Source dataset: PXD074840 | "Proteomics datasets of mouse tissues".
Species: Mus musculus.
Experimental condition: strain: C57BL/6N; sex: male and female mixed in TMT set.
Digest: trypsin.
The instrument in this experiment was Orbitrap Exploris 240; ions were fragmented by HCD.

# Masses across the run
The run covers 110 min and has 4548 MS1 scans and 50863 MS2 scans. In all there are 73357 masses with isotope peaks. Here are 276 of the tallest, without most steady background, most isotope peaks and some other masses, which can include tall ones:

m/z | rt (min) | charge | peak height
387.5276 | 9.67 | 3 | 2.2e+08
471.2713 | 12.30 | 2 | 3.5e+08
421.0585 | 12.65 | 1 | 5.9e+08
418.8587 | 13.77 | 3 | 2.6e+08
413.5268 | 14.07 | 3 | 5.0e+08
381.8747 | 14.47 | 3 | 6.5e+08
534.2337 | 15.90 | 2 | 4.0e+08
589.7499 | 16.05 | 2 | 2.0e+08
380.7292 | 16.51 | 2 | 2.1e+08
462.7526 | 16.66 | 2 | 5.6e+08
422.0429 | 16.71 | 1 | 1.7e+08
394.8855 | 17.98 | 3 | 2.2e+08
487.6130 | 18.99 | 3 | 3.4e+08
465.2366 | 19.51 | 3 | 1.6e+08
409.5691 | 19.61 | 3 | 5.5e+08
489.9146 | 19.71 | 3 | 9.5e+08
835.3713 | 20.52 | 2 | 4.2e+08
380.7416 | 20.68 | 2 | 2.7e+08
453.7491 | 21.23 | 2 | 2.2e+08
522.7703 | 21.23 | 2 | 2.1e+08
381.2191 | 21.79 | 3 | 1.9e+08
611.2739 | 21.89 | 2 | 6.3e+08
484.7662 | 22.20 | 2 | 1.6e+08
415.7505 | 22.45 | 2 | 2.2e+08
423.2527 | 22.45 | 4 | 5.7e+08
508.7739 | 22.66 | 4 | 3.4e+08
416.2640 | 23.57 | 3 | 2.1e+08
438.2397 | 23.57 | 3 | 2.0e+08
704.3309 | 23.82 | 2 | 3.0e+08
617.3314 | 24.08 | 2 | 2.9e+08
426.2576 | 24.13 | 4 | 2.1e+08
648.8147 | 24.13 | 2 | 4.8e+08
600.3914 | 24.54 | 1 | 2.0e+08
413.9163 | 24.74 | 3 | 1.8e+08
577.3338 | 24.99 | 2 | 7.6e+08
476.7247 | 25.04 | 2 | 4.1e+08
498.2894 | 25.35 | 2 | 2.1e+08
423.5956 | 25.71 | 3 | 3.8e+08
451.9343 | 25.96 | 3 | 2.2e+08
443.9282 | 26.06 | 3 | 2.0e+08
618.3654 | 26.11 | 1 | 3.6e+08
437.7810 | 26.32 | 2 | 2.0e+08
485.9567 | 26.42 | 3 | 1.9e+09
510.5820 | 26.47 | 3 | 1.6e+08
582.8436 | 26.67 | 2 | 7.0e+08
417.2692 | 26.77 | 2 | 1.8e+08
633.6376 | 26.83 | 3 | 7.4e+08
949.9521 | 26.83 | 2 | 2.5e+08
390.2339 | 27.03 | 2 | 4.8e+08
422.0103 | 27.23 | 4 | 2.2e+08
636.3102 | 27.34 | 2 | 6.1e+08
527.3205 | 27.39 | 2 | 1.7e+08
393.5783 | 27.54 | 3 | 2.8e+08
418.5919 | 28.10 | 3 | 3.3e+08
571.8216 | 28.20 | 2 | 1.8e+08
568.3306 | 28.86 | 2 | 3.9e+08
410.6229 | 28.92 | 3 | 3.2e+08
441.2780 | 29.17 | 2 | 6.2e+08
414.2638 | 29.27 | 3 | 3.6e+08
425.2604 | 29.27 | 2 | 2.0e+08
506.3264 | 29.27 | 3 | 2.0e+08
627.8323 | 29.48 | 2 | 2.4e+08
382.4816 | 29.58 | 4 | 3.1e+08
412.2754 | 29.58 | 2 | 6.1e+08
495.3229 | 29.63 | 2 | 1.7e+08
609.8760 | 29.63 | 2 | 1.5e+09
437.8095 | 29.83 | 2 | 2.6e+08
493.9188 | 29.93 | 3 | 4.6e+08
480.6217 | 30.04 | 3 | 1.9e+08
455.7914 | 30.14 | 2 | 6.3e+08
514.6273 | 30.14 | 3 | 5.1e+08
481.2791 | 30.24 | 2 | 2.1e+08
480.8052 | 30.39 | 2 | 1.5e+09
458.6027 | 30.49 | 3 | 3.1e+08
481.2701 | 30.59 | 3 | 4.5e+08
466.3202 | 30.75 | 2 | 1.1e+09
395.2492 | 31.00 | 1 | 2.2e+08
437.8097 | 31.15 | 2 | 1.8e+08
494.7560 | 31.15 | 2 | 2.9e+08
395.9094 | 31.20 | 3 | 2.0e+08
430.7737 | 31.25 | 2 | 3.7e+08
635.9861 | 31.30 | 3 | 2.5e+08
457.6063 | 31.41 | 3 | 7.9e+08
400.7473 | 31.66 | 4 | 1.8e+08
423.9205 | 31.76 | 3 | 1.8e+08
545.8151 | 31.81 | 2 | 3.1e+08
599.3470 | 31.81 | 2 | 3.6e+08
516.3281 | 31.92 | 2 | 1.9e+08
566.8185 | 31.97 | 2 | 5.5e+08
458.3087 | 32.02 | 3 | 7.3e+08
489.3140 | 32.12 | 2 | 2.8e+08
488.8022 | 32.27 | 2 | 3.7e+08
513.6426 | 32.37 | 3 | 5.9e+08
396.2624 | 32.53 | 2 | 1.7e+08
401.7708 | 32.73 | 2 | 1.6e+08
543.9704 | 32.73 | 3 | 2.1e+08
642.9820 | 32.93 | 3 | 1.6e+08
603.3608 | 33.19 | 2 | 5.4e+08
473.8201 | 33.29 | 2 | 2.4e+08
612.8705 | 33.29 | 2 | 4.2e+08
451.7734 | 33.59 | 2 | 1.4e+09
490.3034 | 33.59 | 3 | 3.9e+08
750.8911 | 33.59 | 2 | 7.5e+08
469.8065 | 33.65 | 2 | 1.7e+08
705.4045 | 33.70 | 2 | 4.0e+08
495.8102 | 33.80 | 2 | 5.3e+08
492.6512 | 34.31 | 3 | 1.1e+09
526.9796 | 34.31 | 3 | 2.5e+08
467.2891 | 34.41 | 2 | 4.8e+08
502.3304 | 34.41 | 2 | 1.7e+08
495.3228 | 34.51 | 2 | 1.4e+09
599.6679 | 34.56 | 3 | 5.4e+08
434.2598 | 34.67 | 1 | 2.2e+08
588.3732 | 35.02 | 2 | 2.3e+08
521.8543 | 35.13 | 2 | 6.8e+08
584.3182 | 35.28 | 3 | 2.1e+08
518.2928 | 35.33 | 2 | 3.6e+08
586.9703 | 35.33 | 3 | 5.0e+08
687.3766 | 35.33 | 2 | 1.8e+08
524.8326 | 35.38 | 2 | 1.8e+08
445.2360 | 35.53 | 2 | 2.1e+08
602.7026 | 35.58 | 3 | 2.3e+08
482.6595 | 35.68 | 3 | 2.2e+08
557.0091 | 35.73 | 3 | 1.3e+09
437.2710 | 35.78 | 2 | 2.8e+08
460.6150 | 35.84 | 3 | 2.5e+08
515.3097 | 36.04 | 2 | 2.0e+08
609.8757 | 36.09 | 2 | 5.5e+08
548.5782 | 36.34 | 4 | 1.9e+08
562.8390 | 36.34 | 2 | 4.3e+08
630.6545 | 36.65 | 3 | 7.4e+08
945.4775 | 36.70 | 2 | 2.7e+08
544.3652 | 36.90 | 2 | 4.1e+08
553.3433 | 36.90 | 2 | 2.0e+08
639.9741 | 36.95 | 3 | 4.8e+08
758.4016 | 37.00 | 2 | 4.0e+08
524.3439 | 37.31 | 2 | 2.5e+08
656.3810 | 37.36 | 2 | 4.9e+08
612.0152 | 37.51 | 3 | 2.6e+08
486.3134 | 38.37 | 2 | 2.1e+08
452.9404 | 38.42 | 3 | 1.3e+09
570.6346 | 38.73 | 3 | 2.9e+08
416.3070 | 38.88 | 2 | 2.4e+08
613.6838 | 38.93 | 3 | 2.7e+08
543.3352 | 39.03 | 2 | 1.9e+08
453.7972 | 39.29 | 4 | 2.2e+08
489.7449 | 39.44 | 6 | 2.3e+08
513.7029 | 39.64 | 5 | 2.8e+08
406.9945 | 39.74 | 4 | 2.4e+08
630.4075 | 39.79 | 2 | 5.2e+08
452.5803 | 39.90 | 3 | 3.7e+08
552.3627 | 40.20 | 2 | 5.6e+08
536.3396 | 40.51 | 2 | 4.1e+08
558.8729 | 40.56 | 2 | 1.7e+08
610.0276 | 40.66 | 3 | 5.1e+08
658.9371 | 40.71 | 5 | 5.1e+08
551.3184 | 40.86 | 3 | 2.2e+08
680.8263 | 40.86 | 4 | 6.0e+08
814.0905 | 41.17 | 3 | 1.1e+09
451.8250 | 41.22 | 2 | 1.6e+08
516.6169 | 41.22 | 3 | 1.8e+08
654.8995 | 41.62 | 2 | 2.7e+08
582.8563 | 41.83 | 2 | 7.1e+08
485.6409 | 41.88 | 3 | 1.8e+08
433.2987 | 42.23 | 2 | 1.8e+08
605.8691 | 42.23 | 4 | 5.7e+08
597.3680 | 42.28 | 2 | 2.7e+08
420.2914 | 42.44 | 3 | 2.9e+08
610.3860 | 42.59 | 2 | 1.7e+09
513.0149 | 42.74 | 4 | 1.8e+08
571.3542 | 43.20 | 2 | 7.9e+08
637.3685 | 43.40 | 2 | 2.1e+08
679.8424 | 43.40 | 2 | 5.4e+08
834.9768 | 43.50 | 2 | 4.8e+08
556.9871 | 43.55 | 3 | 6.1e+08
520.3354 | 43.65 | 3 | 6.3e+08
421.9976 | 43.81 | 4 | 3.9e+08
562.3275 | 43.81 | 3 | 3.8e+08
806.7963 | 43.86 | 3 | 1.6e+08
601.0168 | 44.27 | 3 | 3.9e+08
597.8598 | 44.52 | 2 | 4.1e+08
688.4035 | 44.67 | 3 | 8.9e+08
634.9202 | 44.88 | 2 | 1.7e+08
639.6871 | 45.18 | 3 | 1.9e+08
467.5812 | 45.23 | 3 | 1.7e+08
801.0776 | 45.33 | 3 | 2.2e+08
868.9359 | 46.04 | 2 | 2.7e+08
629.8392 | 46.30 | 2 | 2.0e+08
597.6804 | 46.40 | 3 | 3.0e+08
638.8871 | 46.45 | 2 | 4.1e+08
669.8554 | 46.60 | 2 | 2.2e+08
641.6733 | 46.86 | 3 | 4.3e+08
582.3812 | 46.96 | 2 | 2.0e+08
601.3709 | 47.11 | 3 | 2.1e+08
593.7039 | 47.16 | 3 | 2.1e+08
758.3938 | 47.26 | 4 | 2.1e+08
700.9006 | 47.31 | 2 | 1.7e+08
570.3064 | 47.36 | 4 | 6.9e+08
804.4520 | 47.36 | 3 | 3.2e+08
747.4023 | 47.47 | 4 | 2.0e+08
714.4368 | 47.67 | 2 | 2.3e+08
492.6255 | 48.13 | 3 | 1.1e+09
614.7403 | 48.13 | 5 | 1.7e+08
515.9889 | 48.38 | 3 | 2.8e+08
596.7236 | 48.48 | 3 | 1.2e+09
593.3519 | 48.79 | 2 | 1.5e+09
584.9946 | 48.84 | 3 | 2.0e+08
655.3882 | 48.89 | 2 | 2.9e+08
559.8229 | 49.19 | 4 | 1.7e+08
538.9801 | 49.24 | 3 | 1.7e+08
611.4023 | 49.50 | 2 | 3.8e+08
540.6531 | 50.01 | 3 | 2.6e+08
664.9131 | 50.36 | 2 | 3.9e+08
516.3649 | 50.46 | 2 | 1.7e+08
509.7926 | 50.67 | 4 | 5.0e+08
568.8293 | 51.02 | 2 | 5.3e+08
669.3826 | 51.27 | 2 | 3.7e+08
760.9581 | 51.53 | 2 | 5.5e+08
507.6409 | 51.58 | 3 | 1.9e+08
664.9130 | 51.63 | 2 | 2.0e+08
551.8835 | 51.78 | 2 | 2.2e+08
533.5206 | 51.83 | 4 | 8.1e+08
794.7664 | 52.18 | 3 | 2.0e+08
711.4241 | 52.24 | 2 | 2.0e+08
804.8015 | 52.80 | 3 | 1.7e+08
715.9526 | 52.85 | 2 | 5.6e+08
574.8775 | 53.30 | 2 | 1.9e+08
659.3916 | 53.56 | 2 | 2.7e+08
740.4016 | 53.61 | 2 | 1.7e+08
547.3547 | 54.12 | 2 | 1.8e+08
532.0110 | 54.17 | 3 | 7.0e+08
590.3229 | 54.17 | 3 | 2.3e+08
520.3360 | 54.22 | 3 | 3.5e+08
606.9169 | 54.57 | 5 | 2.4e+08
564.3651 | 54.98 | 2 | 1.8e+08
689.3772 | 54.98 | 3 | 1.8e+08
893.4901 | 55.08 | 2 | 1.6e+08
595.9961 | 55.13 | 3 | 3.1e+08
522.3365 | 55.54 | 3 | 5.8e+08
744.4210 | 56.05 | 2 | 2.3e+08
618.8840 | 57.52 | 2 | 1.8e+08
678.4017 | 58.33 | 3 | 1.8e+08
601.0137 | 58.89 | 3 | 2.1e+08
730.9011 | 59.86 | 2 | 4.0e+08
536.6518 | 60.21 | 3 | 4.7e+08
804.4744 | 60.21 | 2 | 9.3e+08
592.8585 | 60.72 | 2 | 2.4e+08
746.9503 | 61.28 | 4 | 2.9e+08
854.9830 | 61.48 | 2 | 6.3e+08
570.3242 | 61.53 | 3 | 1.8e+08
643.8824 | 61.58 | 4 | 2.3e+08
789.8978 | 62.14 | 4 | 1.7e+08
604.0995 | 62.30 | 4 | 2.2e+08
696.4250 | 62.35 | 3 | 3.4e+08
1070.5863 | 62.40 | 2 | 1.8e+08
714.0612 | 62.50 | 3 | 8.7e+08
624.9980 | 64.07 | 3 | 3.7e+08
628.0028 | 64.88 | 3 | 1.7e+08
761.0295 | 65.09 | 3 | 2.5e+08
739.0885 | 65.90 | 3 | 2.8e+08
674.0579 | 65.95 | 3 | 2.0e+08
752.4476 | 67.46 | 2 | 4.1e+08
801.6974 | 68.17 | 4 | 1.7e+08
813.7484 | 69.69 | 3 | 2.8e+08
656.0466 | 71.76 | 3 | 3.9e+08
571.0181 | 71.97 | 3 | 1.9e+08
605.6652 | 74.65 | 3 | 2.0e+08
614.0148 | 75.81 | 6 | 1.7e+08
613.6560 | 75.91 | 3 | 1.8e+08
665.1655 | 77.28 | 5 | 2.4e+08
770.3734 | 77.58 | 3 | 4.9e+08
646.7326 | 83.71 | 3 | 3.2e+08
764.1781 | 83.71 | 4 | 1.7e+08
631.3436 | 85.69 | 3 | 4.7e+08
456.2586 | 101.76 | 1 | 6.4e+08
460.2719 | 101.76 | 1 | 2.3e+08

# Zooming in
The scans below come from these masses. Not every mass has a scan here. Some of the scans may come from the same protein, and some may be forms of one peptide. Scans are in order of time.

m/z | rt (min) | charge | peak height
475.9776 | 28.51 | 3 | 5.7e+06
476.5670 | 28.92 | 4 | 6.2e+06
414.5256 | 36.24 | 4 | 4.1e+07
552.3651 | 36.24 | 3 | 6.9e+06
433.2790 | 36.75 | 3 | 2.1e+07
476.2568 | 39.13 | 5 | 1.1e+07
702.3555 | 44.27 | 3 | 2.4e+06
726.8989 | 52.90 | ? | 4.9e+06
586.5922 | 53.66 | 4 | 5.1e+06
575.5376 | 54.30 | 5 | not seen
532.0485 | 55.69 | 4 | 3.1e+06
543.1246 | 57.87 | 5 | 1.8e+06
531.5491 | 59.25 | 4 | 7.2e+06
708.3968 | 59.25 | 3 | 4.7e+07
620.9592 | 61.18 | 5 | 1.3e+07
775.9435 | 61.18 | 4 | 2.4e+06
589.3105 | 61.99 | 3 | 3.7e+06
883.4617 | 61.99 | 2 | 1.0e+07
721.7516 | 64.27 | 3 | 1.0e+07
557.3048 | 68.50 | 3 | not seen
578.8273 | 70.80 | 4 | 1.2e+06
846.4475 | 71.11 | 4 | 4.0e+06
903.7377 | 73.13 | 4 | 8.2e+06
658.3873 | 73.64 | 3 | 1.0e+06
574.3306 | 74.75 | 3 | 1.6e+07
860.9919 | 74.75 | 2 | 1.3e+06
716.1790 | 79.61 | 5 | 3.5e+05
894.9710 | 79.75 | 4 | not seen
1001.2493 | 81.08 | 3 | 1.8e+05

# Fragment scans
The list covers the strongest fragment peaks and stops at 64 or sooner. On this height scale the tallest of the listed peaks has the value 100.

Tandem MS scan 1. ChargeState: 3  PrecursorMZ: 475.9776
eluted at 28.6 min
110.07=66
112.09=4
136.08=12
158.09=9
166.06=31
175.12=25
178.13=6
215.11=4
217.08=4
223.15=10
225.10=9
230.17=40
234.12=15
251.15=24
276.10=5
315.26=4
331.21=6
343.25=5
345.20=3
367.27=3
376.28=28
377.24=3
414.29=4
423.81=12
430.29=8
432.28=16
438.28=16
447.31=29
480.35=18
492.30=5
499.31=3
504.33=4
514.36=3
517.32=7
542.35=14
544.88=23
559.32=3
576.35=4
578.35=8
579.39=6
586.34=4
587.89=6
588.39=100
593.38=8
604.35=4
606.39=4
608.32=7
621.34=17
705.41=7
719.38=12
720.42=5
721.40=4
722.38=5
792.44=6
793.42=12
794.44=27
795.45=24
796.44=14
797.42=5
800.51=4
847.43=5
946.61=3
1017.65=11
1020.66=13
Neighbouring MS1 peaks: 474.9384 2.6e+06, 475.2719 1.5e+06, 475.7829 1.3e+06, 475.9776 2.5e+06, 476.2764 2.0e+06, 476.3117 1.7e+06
Likeliest peptide: IHSEILK(+229.16)K(+229.16)
Reliability: 0.99
Protein: Glycogen phosphorylase, muscle form (Pygm, Q9WUB3)
Fragment annotation: y6(2+) (588.39), imm. H (110.07), tag ion (230.17), y1 (376.28), b2 (251.15), y5(2+) (544.88), y4(2+) (480.35), y7(3+) (438.28), y3(2+) (423.81), a2 (223.15), b7-NH3(2+) (517.32), y6-H2O(2+) (579.39), y2(2+) (367.27)

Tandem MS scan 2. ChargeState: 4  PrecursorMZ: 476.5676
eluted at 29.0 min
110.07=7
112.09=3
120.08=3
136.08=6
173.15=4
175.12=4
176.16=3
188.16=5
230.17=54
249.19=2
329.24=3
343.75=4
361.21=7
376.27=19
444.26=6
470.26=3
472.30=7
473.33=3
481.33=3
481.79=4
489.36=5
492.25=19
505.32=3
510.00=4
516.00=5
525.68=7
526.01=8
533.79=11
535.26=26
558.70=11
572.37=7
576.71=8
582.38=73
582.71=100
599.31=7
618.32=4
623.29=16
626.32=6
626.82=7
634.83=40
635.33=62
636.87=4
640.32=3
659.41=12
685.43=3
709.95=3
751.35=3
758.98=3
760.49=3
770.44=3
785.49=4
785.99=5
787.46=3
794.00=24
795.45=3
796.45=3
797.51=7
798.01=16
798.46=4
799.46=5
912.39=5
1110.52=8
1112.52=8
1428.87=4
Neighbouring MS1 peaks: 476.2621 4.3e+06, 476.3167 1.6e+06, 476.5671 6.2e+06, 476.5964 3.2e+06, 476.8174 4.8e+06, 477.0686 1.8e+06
Likeliest peptide: (+229.16)-VK(+229.16)QENK(+229.16)LK(+229.16)
Reliability: 0.90
Protein: Glycogen phosphorylase, muscle form (Pygm, Q9WUB3) (or a close relative)
Fragment annotation: tag ion (230.17), y1 (376.27), y7(3+) M+1 (526.01), y7(3+) (525.68), b4(2+) (472.30), y2 (489.36), b7(3+) (510.00), b2(2+) (343.75), b1 (329.24)

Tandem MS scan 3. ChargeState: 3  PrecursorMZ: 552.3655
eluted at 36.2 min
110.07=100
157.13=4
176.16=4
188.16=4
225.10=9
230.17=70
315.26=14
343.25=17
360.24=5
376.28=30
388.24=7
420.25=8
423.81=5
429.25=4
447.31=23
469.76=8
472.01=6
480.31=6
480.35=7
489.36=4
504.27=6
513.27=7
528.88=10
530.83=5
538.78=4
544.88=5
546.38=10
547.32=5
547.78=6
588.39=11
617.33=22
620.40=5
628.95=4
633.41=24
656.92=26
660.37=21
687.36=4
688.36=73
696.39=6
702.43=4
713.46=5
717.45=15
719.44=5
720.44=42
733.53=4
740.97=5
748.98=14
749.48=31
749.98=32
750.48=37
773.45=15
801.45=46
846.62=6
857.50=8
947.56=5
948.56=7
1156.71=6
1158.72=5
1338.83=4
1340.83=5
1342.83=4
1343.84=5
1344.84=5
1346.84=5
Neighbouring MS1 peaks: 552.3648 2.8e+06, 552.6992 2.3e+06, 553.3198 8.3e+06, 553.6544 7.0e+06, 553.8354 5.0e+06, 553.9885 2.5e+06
Against scan 1, this peptide measures about 229.16 Da heavier. The peaks in common include that scan's y1, y3(2+), y4(2+), y5(2+) and y6(2+). Shifted by that mass: that scan's b2 to 480.31.
Likeliest peptide: (+229.16)-IHSEILK(+229.16)K(+229.16)
Reliability: 0.99
Protein: Glycogen phosphorylase, muscle form (Pygm, Q9WUB3)
Fragment annotation: imm. H (110.07), tag ion (230.17), y1 (376.28), y7(2+) (656.92), b1 (343.25), a1 (315.26), y6(2+) (588.39), y4(2+) (480.35), y3 (846.62), b4 (696.39), b2 (480.31), y5(2+) (544.88), y3(2+) (423.81), y2 (733.53)
Probable second peptide in the scan: (+229.16)-GLC(+57.02)GAIHSSVAK(+229.16), charge 3, m/z 553.32; its peaks: y2 (447.31), y3 (546.38), b4 (617.33), y4 (633.41), b5 (688.36), y5 (720.44), b6 (801.45), y6 (857.50)

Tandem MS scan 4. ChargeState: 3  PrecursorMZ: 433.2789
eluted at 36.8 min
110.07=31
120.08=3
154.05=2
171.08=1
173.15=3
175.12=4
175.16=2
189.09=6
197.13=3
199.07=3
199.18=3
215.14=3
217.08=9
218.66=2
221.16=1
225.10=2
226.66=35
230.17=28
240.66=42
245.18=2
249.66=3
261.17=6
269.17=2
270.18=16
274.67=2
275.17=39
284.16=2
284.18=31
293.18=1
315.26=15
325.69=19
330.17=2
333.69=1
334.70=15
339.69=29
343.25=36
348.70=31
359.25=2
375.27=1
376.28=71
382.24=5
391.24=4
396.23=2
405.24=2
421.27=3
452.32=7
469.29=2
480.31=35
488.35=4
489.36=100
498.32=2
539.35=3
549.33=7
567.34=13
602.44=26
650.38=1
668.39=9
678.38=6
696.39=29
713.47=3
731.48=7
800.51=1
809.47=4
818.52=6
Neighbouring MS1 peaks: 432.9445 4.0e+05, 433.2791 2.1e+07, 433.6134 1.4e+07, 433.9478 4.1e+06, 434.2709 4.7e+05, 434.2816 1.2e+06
Relative to scan 3, the neutral mass is about 357.26 Da lighter. The peaks in common include that scan's b1, b2, b4 and y1. Shifted by that mass, divided by the ion's charge: scan 3's y3 to 489.36 (y2 here), y3(2+) to 245.18 (y2(2+) here).
Likeliest peptide: (+229.16)-IHSEILK(+229.16)
Reliability: 0.98
Protein: Glycogen phosphorylase, muscle form (Pygm, Q9WUB3)
Fragment annotation: y2 (489.36), y1 (376.28), b2(2+) (240.66), b3-H2O(2+) (275.17), b1 (343.25), b2 (480.31), b4(2+) (348.70), imm. H (110.07), b3(2+) (284.18), b4 (696.39), b4-H2O(2+) (339.69), tag ion (230.17), y3 (602.44), a1 (315.26), b3 (567.34), internal SE (217.08), a4 (668.39), a2 (452.32), b3-H2O (549.33), y4 (731.48), b4-H2O (678.38), internal SE-CO (189.09), y5 (818.52), b5 (809.47), y4-H2O (713.47), internal SE-H2O (199.07), a3 (539.35), b5-H2O(2+) (396.23), internal HS (225.10), y2(2+) (245.18), y1-NH3 (359.25), b5(2+) (405.24), y6-H2O(2+) (469.29), internal SEI (330.17), y5-H2O (800.51)

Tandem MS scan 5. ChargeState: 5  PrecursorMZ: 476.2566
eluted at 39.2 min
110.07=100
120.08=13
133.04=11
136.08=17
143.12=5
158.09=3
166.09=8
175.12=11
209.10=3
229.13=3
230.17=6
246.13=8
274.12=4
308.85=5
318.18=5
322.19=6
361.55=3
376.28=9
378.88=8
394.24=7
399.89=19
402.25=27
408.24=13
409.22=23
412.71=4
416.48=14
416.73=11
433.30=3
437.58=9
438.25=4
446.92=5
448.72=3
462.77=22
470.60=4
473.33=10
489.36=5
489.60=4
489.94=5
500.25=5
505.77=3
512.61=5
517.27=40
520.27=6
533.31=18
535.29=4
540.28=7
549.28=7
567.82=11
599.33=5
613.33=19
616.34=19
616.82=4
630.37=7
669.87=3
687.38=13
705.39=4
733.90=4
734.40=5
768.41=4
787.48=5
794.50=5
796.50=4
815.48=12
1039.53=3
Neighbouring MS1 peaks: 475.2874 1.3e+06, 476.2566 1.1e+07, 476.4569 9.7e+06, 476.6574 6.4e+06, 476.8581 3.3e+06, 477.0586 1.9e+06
Likeliest peptide: (+229.16)-RINMAHLC(+57.02)IAGSHAVN(+0.98)GVAR
Reliability: 0.99
Protein: Glycogen phosphorylase, muscle form (Pygm, Q9WUB3)
Fragment annotation: imm. H (110.07), y5 (517.27), y4 (402.25), b8(3+) (409.22), b8(2+) (613.33), y6 (616.34), b7(2+) (533.31), b5(2+) (408.24), y7 (687.38), b5 (815.48), y1 (175.12), imm. C(cam) (133.04), internal LC(+57.02)-CO (246.13), tag ion (230.17), y11(2+) (520.27), internal AHL (322.19), b11(3+) M+1 (489.94), y5-NH3 (500.25), b6(3+) (318.18), a5 (787.48), b11(2+) M+1 (734.40), b9(3+) (446.92), b11(3+) (489.60), b12-H2O(2+) (768.41), b10(2+) (705.39), b10(3+) (470.60), internal LC(+57.02) (274.12), b11(2+) (733.90), y2-NH3 (229.13), b9(2+) (669.87), y11 (1039.53), internal AH (209.10), y1-NH3 (158.09)

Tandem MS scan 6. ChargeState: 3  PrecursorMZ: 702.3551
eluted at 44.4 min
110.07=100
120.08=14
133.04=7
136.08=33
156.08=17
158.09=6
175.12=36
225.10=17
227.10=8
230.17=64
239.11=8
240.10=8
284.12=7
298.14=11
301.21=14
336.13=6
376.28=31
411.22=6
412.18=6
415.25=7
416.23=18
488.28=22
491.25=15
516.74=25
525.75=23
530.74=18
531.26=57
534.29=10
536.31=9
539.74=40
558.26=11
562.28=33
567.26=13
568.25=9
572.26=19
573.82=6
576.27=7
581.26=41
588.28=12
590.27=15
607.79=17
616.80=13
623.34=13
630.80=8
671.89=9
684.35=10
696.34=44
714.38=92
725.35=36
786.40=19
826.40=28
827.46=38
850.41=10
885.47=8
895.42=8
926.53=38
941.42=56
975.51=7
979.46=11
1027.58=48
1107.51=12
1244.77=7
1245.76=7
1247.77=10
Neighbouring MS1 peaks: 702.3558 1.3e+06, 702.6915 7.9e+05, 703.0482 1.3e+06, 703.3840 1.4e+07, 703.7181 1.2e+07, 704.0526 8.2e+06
Likeliest peptide: (+229.16)-TC(+57.02)AYTN(+0.98)HTVLPEALER
Reliability: 0.99
Protein: Glycogen phosphorylase, muscle form (Pygm, Q9WUB3) (or a close relative)
Fragment annotation: imm. H (110.07), y6 (714.38), tag ion (230.17), b6 (941.42), y9 (1027.58), b10(2+) (696.34), b8-H2O(2+) (581.26), b7(2+) (539.74), y7 (827.46), y8 (926.53), y1 (175.12), b4 (725.35), imm. Y (136.08), b3 (562.28), b5 (826.40), y4 (488.28), b7-H2O(2+) (530.74), b8(2+) (590.27), b2 (491.25), internal PEA (298.14), a3 (534.29), internal HT (239.11), internal PE (227.10), b9-H2O(2+) (630.80), imm. C(cam) (133.04), internal LPEA (411.22), y1-NH3 (158.09), y10-H2O(2+) (573.82)

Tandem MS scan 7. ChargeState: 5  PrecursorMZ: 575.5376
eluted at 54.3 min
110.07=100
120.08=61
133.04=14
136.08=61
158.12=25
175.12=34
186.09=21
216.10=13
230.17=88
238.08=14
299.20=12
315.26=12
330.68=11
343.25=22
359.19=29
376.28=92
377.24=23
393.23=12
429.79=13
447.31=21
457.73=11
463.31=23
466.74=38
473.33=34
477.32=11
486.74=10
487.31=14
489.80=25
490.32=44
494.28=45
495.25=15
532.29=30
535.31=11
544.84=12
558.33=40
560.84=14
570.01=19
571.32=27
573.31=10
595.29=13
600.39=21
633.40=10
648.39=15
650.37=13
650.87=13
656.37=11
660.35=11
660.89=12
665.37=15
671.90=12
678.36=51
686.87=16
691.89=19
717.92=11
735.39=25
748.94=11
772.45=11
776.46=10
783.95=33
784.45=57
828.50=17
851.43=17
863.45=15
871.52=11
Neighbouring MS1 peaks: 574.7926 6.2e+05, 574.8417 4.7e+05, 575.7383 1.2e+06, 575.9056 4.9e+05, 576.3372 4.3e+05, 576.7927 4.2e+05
Likeliest peptide: (+229.16)-EYK(+229.16)VHINPNSLFDVQVK(+229.16)R
Reliability: 0.99
Protein: Glycogen phosphorylase, muscle form (Pygm, Q9WUB3)
Fragment annotation: imm. H (110.07), tag ion (230.17), imm. Y (136.08), imm. F (120.08), a2 (494.28), b5(2+) (558.33), y1 (175.12), b4(2+) (489.80), y6(2+) (487.31), y7(2+) (560.84), y5(2+) (429.79), b7(2+) (671.90), y9(2+) (660.89), y10(2+) (717.92)

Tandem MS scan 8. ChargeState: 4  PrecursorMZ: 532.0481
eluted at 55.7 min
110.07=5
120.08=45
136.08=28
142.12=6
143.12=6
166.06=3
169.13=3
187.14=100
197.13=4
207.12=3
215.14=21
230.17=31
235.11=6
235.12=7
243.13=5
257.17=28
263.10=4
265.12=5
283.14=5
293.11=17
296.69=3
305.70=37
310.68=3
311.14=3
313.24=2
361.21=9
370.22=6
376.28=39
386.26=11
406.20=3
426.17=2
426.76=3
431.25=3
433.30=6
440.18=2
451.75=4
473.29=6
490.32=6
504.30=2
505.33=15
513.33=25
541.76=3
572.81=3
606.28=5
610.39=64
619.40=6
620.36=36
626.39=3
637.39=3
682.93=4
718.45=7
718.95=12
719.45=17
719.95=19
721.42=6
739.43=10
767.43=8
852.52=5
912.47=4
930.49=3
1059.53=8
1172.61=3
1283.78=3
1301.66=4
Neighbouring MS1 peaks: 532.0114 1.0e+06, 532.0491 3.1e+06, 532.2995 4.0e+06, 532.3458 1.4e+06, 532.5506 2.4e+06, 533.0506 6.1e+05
Likeliest peptide: TIFK(+229.16)DFYELEPHK(+229.16)
Reliability: 0.99
Protein: Glycogen phosphorylase, muscle form (Pygm, Q9WUB3)
Fragment annotation: a2 (187.14), y3 (610.39), imm. F (120.08), y1 (376.28), y3(2+) (305.70), internal FK(+229.16)D (620.36), tag ion (230.17), y2(2+) (257.17), imm. Y (136.08), y2 (513.33), b2 (215.14), internal YE (293.11), internal FK(+229.16) (505.33), y4 (739.43), y4-H2O(2+) (361.21), internal FK(+229.16)DF (767.43), internal PH (235.12), internal K(+229.16)D (473.29), y4-H2O (721.42), internal DF-CO (235.11), y4(2+) (370.22), imm. H (110.07), internal YE-CO (265.12), internal EL (243.13), y5 (852.52), internal FY-CO (283.14), internal DF (263.10), b2-H2O (197.13), b7(2+) (572.81), internal YEL (406.20), internal FY (311.14), y5(2+) (426.76), internal PH-CO (207.12), internal FYE (440.18), internal DFY (426.17)

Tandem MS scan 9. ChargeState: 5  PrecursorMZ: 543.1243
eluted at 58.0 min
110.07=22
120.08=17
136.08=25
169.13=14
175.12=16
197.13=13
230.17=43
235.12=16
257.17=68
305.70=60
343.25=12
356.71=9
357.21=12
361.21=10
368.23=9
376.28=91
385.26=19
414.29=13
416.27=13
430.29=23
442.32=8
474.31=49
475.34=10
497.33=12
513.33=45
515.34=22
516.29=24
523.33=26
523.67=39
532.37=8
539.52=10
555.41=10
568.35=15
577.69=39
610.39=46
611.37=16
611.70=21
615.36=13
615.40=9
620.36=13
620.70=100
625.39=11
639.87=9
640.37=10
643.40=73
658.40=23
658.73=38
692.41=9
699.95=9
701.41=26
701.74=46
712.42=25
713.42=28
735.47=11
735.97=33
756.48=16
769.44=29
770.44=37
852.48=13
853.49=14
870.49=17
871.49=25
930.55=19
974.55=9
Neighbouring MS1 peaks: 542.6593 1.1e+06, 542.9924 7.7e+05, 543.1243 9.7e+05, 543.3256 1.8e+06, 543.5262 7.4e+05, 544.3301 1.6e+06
Against scan 8, this peptide measures about 586.42 Da heavier. Shared peaks include scan 8's y1, y2, y2(2+), y3 and y3(2+).
Likeliest peptide: (+229.16)-K(+229.16)TIFK(+229.16)DFYELEPHK(+229.16)
Reliability: 0.99
Protein: Glycogen phosphorylase, muscle form (Pygm, Q9WUB3)
Fragment annotation: b9(3+) (620.70), y1 (376.28), y2(2+) (257.17), y3(2+) (305.70), b6(3+) (474.31), y3 (610.39), b11(3+) M+1 (701.74), y2 (513.33), tag ion (230.17), b7(3+) M+1 (523.67), b8(3+) (577.69), b10(3+) M+1 (658.73), b7(3+) (523.33), b11(3+) (701.41), imm. Y (136.08), b10(3+) (658.40), imm. H (110.07), b9(2+) (930.55), imm. F (120.08), internal PH (235.12), internal FK(+229.16)D (620.36), prec-H2O(5+) (539.52), y4-H2O(2+) (361.21)

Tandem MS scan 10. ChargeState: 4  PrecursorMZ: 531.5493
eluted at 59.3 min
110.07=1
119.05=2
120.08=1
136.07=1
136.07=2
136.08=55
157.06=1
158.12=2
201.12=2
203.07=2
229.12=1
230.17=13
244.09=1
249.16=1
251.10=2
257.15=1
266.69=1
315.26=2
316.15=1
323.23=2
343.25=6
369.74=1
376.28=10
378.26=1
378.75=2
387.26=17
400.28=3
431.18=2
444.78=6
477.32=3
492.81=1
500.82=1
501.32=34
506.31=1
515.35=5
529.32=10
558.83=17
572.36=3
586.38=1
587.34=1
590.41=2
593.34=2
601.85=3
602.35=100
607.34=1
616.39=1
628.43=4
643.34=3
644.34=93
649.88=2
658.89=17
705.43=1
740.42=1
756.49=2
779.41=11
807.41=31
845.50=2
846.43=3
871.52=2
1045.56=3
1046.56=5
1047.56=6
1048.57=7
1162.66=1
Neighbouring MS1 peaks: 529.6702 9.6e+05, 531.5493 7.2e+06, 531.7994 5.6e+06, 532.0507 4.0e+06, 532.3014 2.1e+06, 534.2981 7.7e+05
Likeliest peptide: (+229.16)-IGEDYISDLDQLRK(+229.16)
Reliability: 0.99
Protein: Glycogen phosphorylase, muscle form (Pygm, Q9WUB3)
Fragment annotation: y8(2+) (602.35), b4 (644.34), imm. Y (136.08), y6(2+) (501.32), b5 (807.41), y7(2+) (558.83), y4(2+) (387.26), y9(2+) (658.89), tag ion (230.17), a5 (779.41), y1 (376.28), b3 (529.32), y5(2+) (444.78), b1 (343.25), y2-NH3 (515.35), y3-NH3 (628.43), b2 (400.28), internal SD (203.07), internal IS (201.12), y8-H2O(2+) (593.34), y4-NH3 (756.49), y5-NH3 (871.52), y3(2+) (323.23), a1 (315.26), y4-NH3(2+) (378.75), y9-H2O(2+) (649.88), internal SDLD (431.18), y10(2+) (740.42), internal DL (229.12), y6-NH3(2+) (492.81), internal DQ (244.09), internal ISD (316.15), y2(2+) (266.69)

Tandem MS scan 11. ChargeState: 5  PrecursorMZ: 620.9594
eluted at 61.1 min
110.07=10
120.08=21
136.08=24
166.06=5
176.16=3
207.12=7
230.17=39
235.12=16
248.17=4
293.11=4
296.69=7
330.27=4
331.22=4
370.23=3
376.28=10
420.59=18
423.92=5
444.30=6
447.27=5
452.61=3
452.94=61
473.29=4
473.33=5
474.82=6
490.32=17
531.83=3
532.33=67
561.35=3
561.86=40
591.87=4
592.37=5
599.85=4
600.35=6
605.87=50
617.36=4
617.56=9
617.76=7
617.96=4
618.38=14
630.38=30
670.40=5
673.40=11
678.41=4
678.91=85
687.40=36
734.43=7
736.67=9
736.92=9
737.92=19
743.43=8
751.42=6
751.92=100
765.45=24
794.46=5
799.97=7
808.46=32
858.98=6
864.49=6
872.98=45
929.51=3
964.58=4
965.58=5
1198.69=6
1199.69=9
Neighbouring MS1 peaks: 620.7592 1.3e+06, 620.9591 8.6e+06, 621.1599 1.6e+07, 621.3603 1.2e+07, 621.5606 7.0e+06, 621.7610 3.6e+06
Likeliest peptide: (+229.16)-TIFK(+229.16)DFYELEPHK(+229.16)FQNK(+229.16)
Reliability: 0.99
Protein: Glycogen phosphorylase, muscle form (Pygm, Q9WUB3)
Fragment annotation: b8(2+) (751.92), y7(2+) (678.91), b5(2+) (532.33), y7(3+) (452.94), b6(2+) (605.87), b10(2+) (872.98), y5(2+) (561.86), tag ion (230.17), b7(2+) (687.40), b9(2+) (808.46), y6(2+) (630.38), y4 (765.45), imm. Y (136.08), imm. F (120.08), y6(3+) (420.59), y2 (490.32), internal PH (235.12), y3 (618.38), imm. H (110.07), y1 (376.28), prec-NH3(5+) (617.56), y8(2+) (743.43), y8-H2O(2+) (734.43), prec-NH3(5+) M+1 (617.76), y9(2+) (799.97), internal PH-CO (207.12), b2 (444.30), b4(2+) (474.82), y10(2+) (864.49), y7-NH3(2+) (670.40), internal PHK(+229.16) (592.37), prec-H2O(5+) (617.36), b1 (331.22), internal YE (293.11), prec-NH3(5+) M+2 (617.96), y2-NH3 (473.29)

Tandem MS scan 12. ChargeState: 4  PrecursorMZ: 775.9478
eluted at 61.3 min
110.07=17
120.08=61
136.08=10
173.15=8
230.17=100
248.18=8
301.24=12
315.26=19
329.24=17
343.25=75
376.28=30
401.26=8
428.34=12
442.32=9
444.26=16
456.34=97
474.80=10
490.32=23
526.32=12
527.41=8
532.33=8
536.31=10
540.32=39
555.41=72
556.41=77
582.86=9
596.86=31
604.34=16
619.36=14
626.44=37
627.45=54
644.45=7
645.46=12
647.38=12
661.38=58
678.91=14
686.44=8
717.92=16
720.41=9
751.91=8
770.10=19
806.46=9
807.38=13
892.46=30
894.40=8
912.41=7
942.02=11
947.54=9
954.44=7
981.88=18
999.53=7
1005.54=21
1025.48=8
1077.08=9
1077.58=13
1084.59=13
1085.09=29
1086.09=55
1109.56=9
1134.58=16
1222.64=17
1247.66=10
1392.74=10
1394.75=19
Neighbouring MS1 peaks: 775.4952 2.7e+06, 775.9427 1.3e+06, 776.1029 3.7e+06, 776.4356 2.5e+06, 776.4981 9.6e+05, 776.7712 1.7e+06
The same neutral mass as scan 11, at another charge and at about the same time. Shared peaks include scan 11's b5(2+), b8(2+), y1, y2 and y7(2+).
Likeliest peptide: (+229.16)-TIFK(+229.16)DFYELEPHK(+229.16)FQNK(+229.16)
Reliability: 0.90
Protein: Glycogen phosphorylase, muscle form (Pygm, Q9WUB3)
Fragment annotation: tag ion (230.17), imm. F (120.08), b6-H2O(2+) (596.86), y1 (376.28), y2 (490.32), imm. H (110.07), y7(2+) (678.91), y13(2+) M+1 (1077.58), imm. Y (136.08), y13(2+) (1077.08), b8(2+) (751.91), b5(2+) (532.33)
Probable second peptide in the scan: (+229.16)-VDK(+229.16)FMIELDGTENK(+229.16), charge 3, m/z 776.10; its peaks: b2 (444.26), y3 (619.36), y4 (720.41), y6 (892.46), y7 (1005.54), y8 (1134.58), y9 (1247.66)

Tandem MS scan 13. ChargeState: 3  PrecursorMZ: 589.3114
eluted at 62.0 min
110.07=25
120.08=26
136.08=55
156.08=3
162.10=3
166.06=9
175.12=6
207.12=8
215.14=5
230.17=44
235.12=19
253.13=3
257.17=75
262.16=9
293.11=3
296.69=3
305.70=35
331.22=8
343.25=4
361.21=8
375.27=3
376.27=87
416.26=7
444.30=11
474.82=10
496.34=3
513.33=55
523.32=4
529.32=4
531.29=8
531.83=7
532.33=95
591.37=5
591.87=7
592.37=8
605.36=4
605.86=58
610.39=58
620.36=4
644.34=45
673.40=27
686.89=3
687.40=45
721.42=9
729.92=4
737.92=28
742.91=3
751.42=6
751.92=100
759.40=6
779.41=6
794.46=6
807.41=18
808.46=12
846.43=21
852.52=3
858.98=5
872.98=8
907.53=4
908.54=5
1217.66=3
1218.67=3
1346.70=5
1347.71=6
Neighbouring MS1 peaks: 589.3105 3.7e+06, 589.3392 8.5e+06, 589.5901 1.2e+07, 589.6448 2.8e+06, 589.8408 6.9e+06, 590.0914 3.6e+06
Compared with scan 10, the neutral mass is about 357.26 Da lighter. Shared peaks include that scan's b1, b3, b4 and b5.
Likeliest peptide: (+229.16)-IGEDYISDLDQLR
Reliability: 0.90
Protein: Glycogen phosphorylase, muscle form (Pygm, Q9WUB3)
Fragment annotation: imm. Y (136.08), b4 (644.34), tag ion (230.17), y7 (846.43), b5 (807.41), y4 (531.29), y3 (416.26), y6 (759.40), y1 (175.12), a5 (779.41), b3 (529.32), b1 (343.25)

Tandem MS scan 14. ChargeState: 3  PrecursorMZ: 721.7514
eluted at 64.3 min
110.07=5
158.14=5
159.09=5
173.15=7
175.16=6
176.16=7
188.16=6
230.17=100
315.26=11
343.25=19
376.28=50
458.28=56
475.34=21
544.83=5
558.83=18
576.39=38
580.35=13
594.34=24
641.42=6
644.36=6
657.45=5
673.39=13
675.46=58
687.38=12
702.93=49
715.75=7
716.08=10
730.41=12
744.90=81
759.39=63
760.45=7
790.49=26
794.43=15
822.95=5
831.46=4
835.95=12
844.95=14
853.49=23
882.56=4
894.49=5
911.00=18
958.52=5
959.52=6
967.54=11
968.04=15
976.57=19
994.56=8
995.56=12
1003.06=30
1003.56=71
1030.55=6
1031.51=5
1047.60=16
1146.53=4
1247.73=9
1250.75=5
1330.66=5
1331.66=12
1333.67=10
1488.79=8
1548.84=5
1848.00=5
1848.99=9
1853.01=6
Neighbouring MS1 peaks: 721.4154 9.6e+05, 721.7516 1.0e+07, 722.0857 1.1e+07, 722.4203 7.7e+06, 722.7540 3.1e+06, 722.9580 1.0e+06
Likeliest peptide: (+229.16)-LDWDK(+229.16)AWDVTVK(+229.16)
Reliability: 0.99
Protein: Glycogen phosphorylase, muscle form (Pygm, Q9WUB3)
Fragment annotation: tag ion (230.17), b8(2+) (744.90), b4 (759.39), y4 (675.46), b2 (458.28), y1 (376.28), y8(2+) (702.93), y3 (576.39), y5 (790.49), b6(2+) (594.34), y10(2+) (853.49), y2 (475.34), y6 (976.57), b1 (343.25), y11(2+) (911.00), b5(2+) (558.83), y7 (1047.60), b9(2+) (794.43), b10(2+) (844.95), internal WDK(+229.16)A (730.41), b10-H2O(2+) (835.95), b7(2+) (687.38), a1 (315.26), prec-NH3(3+) (716.08), b8 (1488.79), y9(2+) (760.45), prec-H2O(3+) (715.75), b3 (644.36), b11(2+) (894.49), y4-H2O (657.45), imm. W (159.09)

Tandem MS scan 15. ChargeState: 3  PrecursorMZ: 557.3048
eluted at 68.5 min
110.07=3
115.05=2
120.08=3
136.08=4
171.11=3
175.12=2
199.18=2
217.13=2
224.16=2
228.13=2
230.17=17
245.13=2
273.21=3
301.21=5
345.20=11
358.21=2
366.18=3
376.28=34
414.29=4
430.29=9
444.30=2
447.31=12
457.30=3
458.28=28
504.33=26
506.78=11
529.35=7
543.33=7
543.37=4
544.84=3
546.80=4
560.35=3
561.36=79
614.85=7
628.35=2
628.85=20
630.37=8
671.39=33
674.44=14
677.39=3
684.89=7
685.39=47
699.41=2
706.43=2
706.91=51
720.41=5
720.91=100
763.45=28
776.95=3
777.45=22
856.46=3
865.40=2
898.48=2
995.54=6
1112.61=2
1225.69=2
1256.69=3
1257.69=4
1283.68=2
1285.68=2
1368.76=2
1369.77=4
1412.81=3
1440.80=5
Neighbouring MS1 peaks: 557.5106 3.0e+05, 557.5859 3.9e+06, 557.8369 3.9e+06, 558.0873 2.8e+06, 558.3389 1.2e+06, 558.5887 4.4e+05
Likeliest peptide: (+229.16)-LLSYVDDEAFIR
Reliability: 0.90
Protein: Glycogen phosphorylase, muscle form (Pygm, Q9WUB3)
Fragment annotation: tag ion (230.17), imm. Y (136.08), b3 (543.37), imm. F (120.08), y7 (865.40), y1 (175.12), b4 (706.43)
Probable second peptide in the scan: (+229.16)-ALESPERPFLAILGGAK(+229.16), charge 4, m/z 557.59; its peaks: y1 (376.28), b2 (414.29), y2 (447.31), y3 (504.33), b3 (543.33), y4 (561.36), b4 (630.37), y5 (674.44), b6 (856.46), b9 (1256.69), b10 (1369.77), b11 (1440.80)

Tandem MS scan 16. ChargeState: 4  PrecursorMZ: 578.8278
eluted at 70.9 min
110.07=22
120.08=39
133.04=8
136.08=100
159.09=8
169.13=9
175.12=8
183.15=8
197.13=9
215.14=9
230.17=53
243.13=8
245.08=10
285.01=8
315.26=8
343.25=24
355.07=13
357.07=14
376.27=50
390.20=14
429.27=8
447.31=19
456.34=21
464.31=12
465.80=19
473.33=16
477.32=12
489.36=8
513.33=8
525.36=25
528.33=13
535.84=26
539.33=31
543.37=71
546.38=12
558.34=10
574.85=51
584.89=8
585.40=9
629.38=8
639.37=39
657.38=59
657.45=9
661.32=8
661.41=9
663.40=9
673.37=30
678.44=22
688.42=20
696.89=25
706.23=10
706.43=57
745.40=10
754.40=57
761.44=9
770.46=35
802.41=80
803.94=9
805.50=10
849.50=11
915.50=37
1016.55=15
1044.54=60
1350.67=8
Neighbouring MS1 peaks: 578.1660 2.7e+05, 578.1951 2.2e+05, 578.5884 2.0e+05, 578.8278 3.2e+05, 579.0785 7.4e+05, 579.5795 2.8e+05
Likeliest peptide: (+229.16)-LLSYVDDEAFIRDVAK(+229.16)
Reliability: 0.99
Protein: Glycogen phosphorylase, muscle form (Pygm, Q9WUB3)
Fragment annotation: imm. Y (136.08), b3 (543.37), b4 (706.43), y11(2+) (754.40), tag ion (230.17), y8(2+) (574.85), y1 (376.27), imm. F (120.08), y9(2+) (639.37), y7(2+) (539.33), b3-H2O (525.36), y10(2+) (696.89), b1 (343.25), a4 (678.44), b2 (456.34), b4-H2O (688.42), y2 (447.31), y6(2+) (465.80), y3 (546.38), b5 (805.50), y11-H2O(2+) (745.40), internal DE (245.08), y4 (661.41), y12(2+) (803.94), a1 (315.26)

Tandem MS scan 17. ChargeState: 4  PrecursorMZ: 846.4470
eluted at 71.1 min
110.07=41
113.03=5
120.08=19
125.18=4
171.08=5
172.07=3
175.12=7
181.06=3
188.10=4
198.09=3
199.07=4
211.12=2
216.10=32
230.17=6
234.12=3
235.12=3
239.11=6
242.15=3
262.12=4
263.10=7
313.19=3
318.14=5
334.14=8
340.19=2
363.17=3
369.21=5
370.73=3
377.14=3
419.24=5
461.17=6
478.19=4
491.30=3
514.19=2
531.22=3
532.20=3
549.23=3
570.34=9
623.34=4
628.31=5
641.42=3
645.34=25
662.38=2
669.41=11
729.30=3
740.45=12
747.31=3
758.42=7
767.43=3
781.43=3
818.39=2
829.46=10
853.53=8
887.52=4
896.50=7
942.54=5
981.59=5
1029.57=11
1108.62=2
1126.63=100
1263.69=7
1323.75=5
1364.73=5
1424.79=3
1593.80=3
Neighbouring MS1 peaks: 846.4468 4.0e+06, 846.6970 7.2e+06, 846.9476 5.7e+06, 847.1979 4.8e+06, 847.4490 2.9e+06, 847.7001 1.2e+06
Likeliest peptide: TNFDAFPDK(+229.16)VAIQLNDTHPSLAIPELMR
Reliability: 0.99
Protein: Glycogen phosphorylase, muscle form (Pygm, Q9WUB3)
Fragment annotation: y10 (1126.63), imm. H (110.07), b2 (216.10), y5 (645.34), imm. F (120.08), internal PDK(+229.16)VA (740.45), internal PDK(+229.16)V (669.41), y9 (1029.57), y7 (829.46), internal PDK(+229.16) (570.34), internal FDA (334.14), internal PDK(+229.16)VAI (853.53), y11 (1263.69), y1 (175.12), y22(3+) (896.50), y6 (758.42), internal FD (263.10), tag ion (230.17), internal TH (239.11), b4-NH3 (461.17), y8 (942.54), y3 (419.24), internal PSLA (369.21), y5-NH3 (628.31), a2 (188.10), b2-NH3 (199.07), y11-H2O(2+) (623.34), internal NF (262.12), b4 (478.19), b3 (363.17), internal NF-CO (234.12), y14 (1593.80), internal IQ (242.15), b5 (549.23), internal HP (235.12), internal NFD (377.14), b5-NH3 (532.20), b2-H2O (198.09), b5-H2O (531.22), internal AIQ (313.19), internal IPE (340.19), y10-H2O (1108.62), internal TH-CO (211.12)

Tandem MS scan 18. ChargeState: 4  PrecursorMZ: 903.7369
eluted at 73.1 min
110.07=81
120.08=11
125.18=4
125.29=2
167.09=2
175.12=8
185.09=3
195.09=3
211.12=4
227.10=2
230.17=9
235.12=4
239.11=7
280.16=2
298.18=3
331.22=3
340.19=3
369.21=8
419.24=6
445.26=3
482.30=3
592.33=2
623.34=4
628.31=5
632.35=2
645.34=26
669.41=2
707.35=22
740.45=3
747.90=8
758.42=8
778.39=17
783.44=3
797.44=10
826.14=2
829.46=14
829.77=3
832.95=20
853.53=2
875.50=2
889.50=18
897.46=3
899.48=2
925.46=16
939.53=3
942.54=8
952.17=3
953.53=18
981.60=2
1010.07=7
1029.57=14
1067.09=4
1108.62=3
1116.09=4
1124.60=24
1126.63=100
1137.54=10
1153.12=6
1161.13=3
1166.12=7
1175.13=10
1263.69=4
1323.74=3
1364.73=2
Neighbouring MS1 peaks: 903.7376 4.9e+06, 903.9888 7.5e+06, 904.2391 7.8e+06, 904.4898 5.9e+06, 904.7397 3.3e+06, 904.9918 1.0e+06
Compared with scan 17, the neutral mass is about 229.16 Da heavier. Recurring here: scan 17's y3, y5, y6, y7, y8, y9, y10 and y11. Moved by the same mass: scan 17's b2 to 445.26, b3 to 592.33, b4 to 707.35, b5 to 778.39.
Likeliest peptide: (+229.16)-TNFDAFPDK(+229.16)VAIQLNDTHPSLAIPELMR
Reliability: 0.99
Protein: Glycogen phosphorylase, muscle form (Pygm, Q9WUB3)
Fragment annotation: y10 (1126.63), imm. H (110.07), y5 (645.34), b16(2+) (1124.60), b4 (707.35), b11(2+) (832.95), b12(2+) (889.50), b13(2+) (953.53), b5 (778.39), b6 (925.46), y9 (1029.57), y7 (829.46), imm. F (120.08), b8 (1137.54), b10(2+) (797.44), b17(2+) (1175.13), tag ion (230.17), b9(2+) (747.90), internal PSLA (369.21), y6 (758.42), y1 (175.12), y8 (942.54), b17-H2O(2+) (1166.12), internal TH (239.11), b14(2+) (1010.07), y3 (419.24), y5-NH3 (628.31), b15(2+) (1067.09), y11-H2O(2+) (623.34), internal HP (235.12), y11 (1263.69), internal TH-CO (211.12), b16-NH3(2+) (1116.09), internal PS (185.09), internal PDK(+229.16)VA (740.45), b2 (445.26), internal PSL (298.18), a6 (897.46), y10-H2O (1108.62), b1 (331.22), b22(3+) (952.17), internal IPE (340.19), internal PSLAI (482.30), b3 (592.33), internal PSL-H2O (280.16), internal PDK(+229.16)V (669.41), internal PDK(+229.16)VAI (853.53), internal PE (227.10), y11(2+) (632.35), prec-NH3(4+) (899.48), y12 (1364.73)

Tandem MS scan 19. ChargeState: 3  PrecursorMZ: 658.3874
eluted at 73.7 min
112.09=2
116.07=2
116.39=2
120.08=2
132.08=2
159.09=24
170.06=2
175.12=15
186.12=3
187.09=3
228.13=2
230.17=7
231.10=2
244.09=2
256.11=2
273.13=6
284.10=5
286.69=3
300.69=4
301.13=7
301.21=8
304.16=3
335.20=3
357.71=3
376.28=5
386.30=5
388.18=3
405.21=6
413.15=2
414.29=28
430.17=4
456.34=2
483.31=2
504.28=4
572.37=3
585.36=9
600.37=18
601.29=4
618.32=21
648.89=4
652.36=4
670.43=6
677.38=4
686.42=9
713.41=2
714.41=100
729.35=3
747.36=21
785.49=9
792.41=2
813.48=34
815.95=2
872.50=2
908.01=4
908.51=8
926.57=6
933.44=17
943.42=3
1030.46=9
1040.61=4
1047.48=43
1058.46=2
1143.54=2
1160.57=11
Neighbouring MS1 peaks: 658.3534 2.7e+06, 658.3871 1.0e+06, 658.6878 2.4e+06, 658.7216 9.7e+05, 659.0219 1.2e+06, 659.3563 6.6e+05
Likeliest peptide: (+229.16)-ILVDLERLDWDK(+229.16)
Reliability: 0.90
Protein: Glycogen phosphorylase, muscle form (Pygm, Q9WUB3)
Fragment annotation: imm. W (159.09), tag ion (230.17), b4 (670.43), y1 (376.28), y8(2+) (652.36), y3 (677.38), b9(2+) (648.89), y11(2+) (815.95), imm. R-NH3 (112.09), b2 (456.34), y4 (792.41)
Probable second peptide in the scan: (+229.16)-AIWNVINWENVTER, charge 3, m/z 658.35; its peaks: y1 (175.12), y2 (304.16), y3 (405.21), b2 (414.29), y4 (504.28), b3 (600.37), y5 (618.32), b4 (714.41), y6 (747.36), b5 (813.48), b6 (926.57), y7 (933.44), b7 (1040.61), y8 (1047.48), y9 (1160.57)

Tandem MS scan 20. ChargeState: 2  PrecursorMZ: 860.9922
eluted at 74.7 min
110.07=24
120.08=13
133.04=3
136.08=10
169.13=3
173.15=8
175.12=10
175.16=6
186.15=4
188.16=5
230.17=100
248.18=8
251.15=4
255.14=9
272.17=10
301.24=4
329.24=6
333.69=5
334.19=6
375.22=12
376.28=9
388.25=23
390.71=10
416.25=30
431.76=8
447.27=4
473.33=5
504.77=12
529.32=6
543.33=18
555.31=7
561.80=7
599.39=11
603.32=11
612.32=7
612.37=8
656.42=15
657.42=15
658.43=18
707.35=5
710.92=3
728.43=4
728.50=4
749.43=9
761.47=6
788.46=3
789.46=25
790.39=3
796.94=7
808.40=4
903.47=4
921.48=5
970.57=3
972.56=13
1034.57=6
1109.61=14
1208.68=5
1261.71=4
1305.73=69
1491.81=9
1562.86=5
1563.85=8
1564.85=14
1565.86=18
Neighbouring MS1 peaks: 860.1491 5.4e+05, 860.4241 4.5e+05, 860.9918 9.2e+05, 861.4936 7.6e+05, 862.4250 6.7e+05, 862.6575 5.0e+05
Likeliest peptide: (+229.16)-WPVHLMETLLPR
Reliability: 0.99
Protein: Glycogen phosphorylase, muscle form (Pygm, Q9WUB3)
Fragment annotation: tag ion (230.17), y11 (1305.73), b1 (416.25), imm. H (110.07), a1 (388.25), y9 (1109.61), y8 (972.56), y5 (599.39), b8-H2O(2+) (603.32), y2 (272.17), y1 (175.12), y2-NH3 (255.14), b4 (749.43), b3 (612.37), y9(2+) (555.31), b8(2+) (612.32), b7(2+) (561.80), internal PVH (334.19), y10 (1208.68), internal PVHLME (707.35), y6 (728.43), internal PVHL (447.27)

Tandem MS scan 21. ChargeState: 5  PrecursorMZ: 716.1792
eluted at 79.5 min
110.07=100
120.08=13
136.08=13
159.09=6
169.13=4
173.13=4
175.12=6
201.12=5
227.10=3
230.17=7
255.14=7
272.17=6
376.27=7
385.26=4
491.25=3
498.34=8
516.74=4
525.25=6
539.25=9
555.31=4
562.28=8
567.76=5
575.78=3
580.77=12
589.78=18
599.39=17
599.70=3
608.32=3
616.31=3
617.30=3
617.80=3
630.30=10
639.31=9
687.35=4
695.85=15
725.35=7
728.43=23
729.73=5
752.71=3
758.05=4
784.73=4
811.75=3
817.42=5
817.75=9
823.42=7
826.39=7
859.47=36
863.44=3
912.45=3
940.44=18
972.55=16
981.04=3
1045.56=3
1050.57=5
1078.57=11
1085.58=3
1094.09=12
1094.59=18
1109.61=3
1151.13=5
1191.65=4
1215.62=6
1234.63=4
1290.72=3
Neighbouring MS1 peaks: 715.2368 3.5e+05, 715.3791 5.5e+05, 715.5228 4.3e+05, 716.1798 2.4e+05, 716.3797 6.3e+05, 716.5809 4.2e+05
Relative to scan 20, this peptide measures about 1855.89 Da heavier. Shared peaks include that scan's y1, y2, y5, y6, y8, y9 and y9(2+).
Likeliest peptide: (+229.16)-TC(+57.02)AYTNHTVLPEALERWPVHLMETLLPR
Reliability: 0.99
Protein: Glycogen phosphorylase, muscle form (Pygm, Q9WUB3)
Fragment annotation: imm. H (110.07), y7 (859.47), y6 (728.43), b8(2+) (589.78), y18(2+) M+1 (1094.59), b6 (940.44), y5 (599.39), y8 (972.55), b10(2+) (695.85), imm. Y (136.08), b8-H2O(2+) (580.77), y18(2+) (1094.09), b9-H2O(2+) (630.30), b7(2+) (539.25), b9(2+) (639.31), b3 (562.28), y4 (498.34), b19(3+) (823.42), y2-NH3 (255.14), tag ion (230.17), b4 (725.35), b5 (826.39), imm. W (159.09), y1 (175.12), y2 (272.17), internal TV (201.12), y18(3+) (729.73), internal TV-CO (173.13), y9(2+) (555.31), b17(3+) (758.05), y3 (385.26), b19(2+) (1234.63), y10-NH3 (1191.65), y9 (1109.61), internal PE (227.10), y16(2+) (981.04), y17(2+) (1045.56), y18-NH3(2+) (1085.58), b2 (491.25), a6 (912.45)

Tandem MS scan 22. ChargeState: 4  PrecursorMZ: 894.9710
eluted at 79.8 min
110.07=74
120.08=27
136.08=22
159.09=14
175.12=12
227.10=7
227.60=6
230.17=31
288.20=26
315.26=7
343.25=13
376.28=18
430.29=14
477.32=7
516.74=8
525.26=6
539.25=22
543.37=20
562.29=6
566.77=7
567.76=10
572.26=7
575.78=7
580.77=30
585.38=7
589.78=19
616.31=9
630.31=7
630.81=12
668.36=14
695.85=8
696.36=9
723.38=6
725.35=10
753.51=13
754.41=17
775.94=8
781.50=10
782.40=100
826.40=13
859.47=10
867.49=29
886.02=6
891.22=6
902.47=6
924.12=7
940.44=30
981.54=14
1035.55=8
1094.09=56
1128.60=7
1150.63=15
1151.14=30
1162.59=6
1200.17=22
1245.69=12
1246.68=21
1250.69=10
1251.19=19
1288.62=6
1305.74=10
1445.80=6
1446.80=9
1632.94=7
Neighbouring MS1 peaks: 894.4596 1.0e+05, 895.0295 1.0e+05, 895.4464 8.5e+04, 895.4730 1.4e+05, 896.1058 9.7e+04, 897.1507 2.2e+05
Same neutral mass as scan 21, in a different charge state and at about the same time. The peaks in common include scan 21's b5, b6, b7(2+), b8(2+), b10(2+), y1, y7 and y18(2+).
Likeliest peptide: (+229.16)-TC(+57.02)AYTNHTVLPEALERWPVHLMETLLPR
Reliability: 0.90
Protein: Glycogen phosphorylase, muscle form (Pygm, Q9WUB3)
Fragment annotation: imm. H (110.07), y18(2+) (1094.09), tag ion (230.17), y19(2+) M+1 (1151.14), b8-H2O(2+) (580.77), b6 (940.44), b7(2+) (539.25), y20(2+) (1200.17), imm. Y (136.08), b8(2+) (589.78), y21(2+) M+1 (1251.19), y19(2+) (1150.63), imm. W (159.09), b5 (826.40), y1 (175.12), y7 (859.47), y21(2+) (1250.69), y11 (1305.74), b4 (725.35), b10(2+) M+1 (696.36), b10(2+) (695.85), b9-H2O(2+) (630.31), b3 (562.29)

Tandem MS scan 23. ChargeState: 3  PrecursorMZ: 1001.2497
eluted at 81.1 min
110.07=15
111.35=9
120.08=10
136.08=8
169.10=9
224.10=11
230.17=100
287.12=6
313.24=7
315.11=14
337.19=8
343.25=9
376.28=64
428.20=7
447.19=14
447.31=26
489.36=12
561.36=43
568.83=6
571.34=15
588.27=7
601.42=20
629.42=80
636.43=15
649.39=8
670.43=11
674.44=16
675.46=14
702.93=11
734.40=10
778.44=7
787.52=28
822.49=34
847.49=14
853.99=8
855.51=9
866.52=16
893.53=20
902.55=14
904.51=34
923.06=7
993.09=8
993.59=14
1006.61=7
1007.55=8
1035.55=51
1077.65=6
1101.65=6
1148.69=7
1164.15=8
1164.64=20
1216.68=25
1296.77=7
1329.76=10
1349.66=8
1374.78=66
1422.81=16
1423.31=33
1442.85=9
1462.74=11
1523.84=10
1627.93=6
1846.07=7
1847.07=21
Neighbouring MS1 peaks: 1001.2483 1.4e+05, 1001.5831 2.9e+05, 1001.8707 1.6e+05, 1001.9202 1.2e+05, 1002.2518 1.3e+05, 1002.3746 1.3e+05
Against scan 14, the neutral mass is about 838.49 Da heavier. Recurring here: scan 14's b1, y1, y4 and y8(2+). Moved by the same mass, divided by the ion's charge: that scan's b2 to 1296.77 (b9 here), b8(2+) to 1164.15 (b15(2+) here).
Likeliest peptide: (+229.16)-ILVDLERLDWDK(+229.16)AWDVTVK(+229.16)
Reliability: 0.90
Protein: Glycogen phosphorylase, muscle form (Pygm, Q9WUB3)
Fragment annotation: tag ion (230.17), y1 (376.28), b15(2+) M+1 (1164.64), y4 (675.46), b4 (670.43), y8(2+) (702.93), b1 (343.25), b15(2+) (1164.15), b9 (1296.77)

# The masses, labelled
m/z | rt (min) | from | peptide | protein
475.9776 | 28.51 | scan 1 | IHSEILK(+229.16)K(+229.16) | Pygm
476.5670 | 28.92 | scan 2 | (+229.16)-VK(+229.16)QENK(+229.16)LK(+229.16) | Pygm (or a close relative)
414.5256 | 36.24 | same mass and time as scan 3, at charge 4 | (+229.16)-IHSEILK(+229.16)K(+229.16) | Pygm
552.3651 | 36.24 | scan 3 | (+229.16)-IHSEILK(+229.16)K(+229.16) | Pygm
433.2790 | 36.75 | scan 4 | (+229.16)-IHSEILK(+229.16) | Pygm
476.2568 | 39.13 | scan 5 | (+229.16)-RINMAHLC(+57.02)IAGSHAVN(+0.98)GVAR | Pygm
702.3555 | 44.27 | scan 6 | (+229.16)-TC(+57.02)AYTN(+0.98)HTVLPEALER | Pygm (or a close relative)
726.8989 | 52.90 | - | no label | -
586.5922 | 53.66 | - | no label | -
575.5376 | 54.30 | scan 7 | (+229.16)-EYK(+229.16)VHINPNSLFDVQVK(+229.16)R | Pygm
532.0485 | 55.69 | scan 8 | TIFK(+229.16)DFYELEPHK(+229.16) | Pygm
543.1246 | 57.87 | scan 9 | (+229.16)-K(+229.16)TIFK(+229.16)DFYELEPHK(+229.16) | Pygm
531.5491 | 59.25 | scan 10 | (+229.16)-IGEDYISDLDQLRK(+229.16) | Pygm
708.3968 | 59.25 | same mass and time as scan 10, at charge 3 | (+229.16)-IGEDYISDLDQLRK(+229.16) | Pygm
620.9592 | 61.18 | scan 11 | (+229.16)-TIFK(+229.16)DFYELEPHK(+229.16)FQNK(+229.16) | Pygm
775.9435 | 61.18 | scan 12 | (+229.16)-TIFK(+229.16)DFYELEPHK(+229.16)FQNK(+229.16) | Pygm
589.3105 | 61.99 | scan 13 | (+229.16)-IGEDYISDLDQLR | Pygm
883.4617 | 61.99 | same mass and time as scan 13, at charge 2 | (+229.16)-IGEDYISDLDQLR | Pygm
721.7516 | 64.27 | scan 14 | (+229.16)-LDWDK(+229.16)AWDVTVK(+229.16) | Pygm
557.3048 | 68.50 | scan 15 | (+229.16)-LLSYVDDEAFIR | Pygm
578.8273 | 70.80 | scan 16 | (+229.16)-LLSYVDDEAFIRDVAK(+229.16) | Pygm
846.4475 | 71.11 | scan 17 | TNFDAFPDK(+229.16)VAIQLNDTHPSLAIPELMR | Pygm
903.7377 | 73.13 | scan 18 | (+229.16)-TNFDAFPDK(+229.16)VAIQLNDTHPSLAIPELMR | Pygm
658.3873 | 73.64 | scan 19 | (+229.16)-ILVDLERLDWDK(+229.16) | Pygm
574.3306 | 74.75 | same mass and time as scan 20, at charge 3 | (+229.16)-WPVHLMETLLPR | Pygm
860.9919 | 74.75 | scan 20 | (+229.16)-WPVHLMETLLPR | Pygm
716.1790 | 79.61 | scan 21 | (+229.16)-TC(+57.02)AYTNHTVLPEALERWPVHLMETLLPR | Pygm
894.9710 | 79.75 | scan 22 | (+229.16)-TC(+57.02)AYTNHTVLPEALERWPVHLMETLLPR | Pygm
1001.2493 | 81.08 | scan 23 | (+229.16)-ILVDLERLDWDK(+229.16)AWDVTVK(+229.16) | Pygm

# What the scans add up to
- Scans 1, 2, 3, 4, 5, 6, 7, 8, 9, 10, 11, 12, 13, 14, 15, 16, 17, 18, 19, 20, 21, 22 and 23: 19 peptides of Glycogen phosphorylase, muscle form (Pygm, Q9WUB3). These scans cover residues 325-399, 439-483, 508-545 and 553-570 of its 842 residues. 2 of the peptides could also come from a close relative.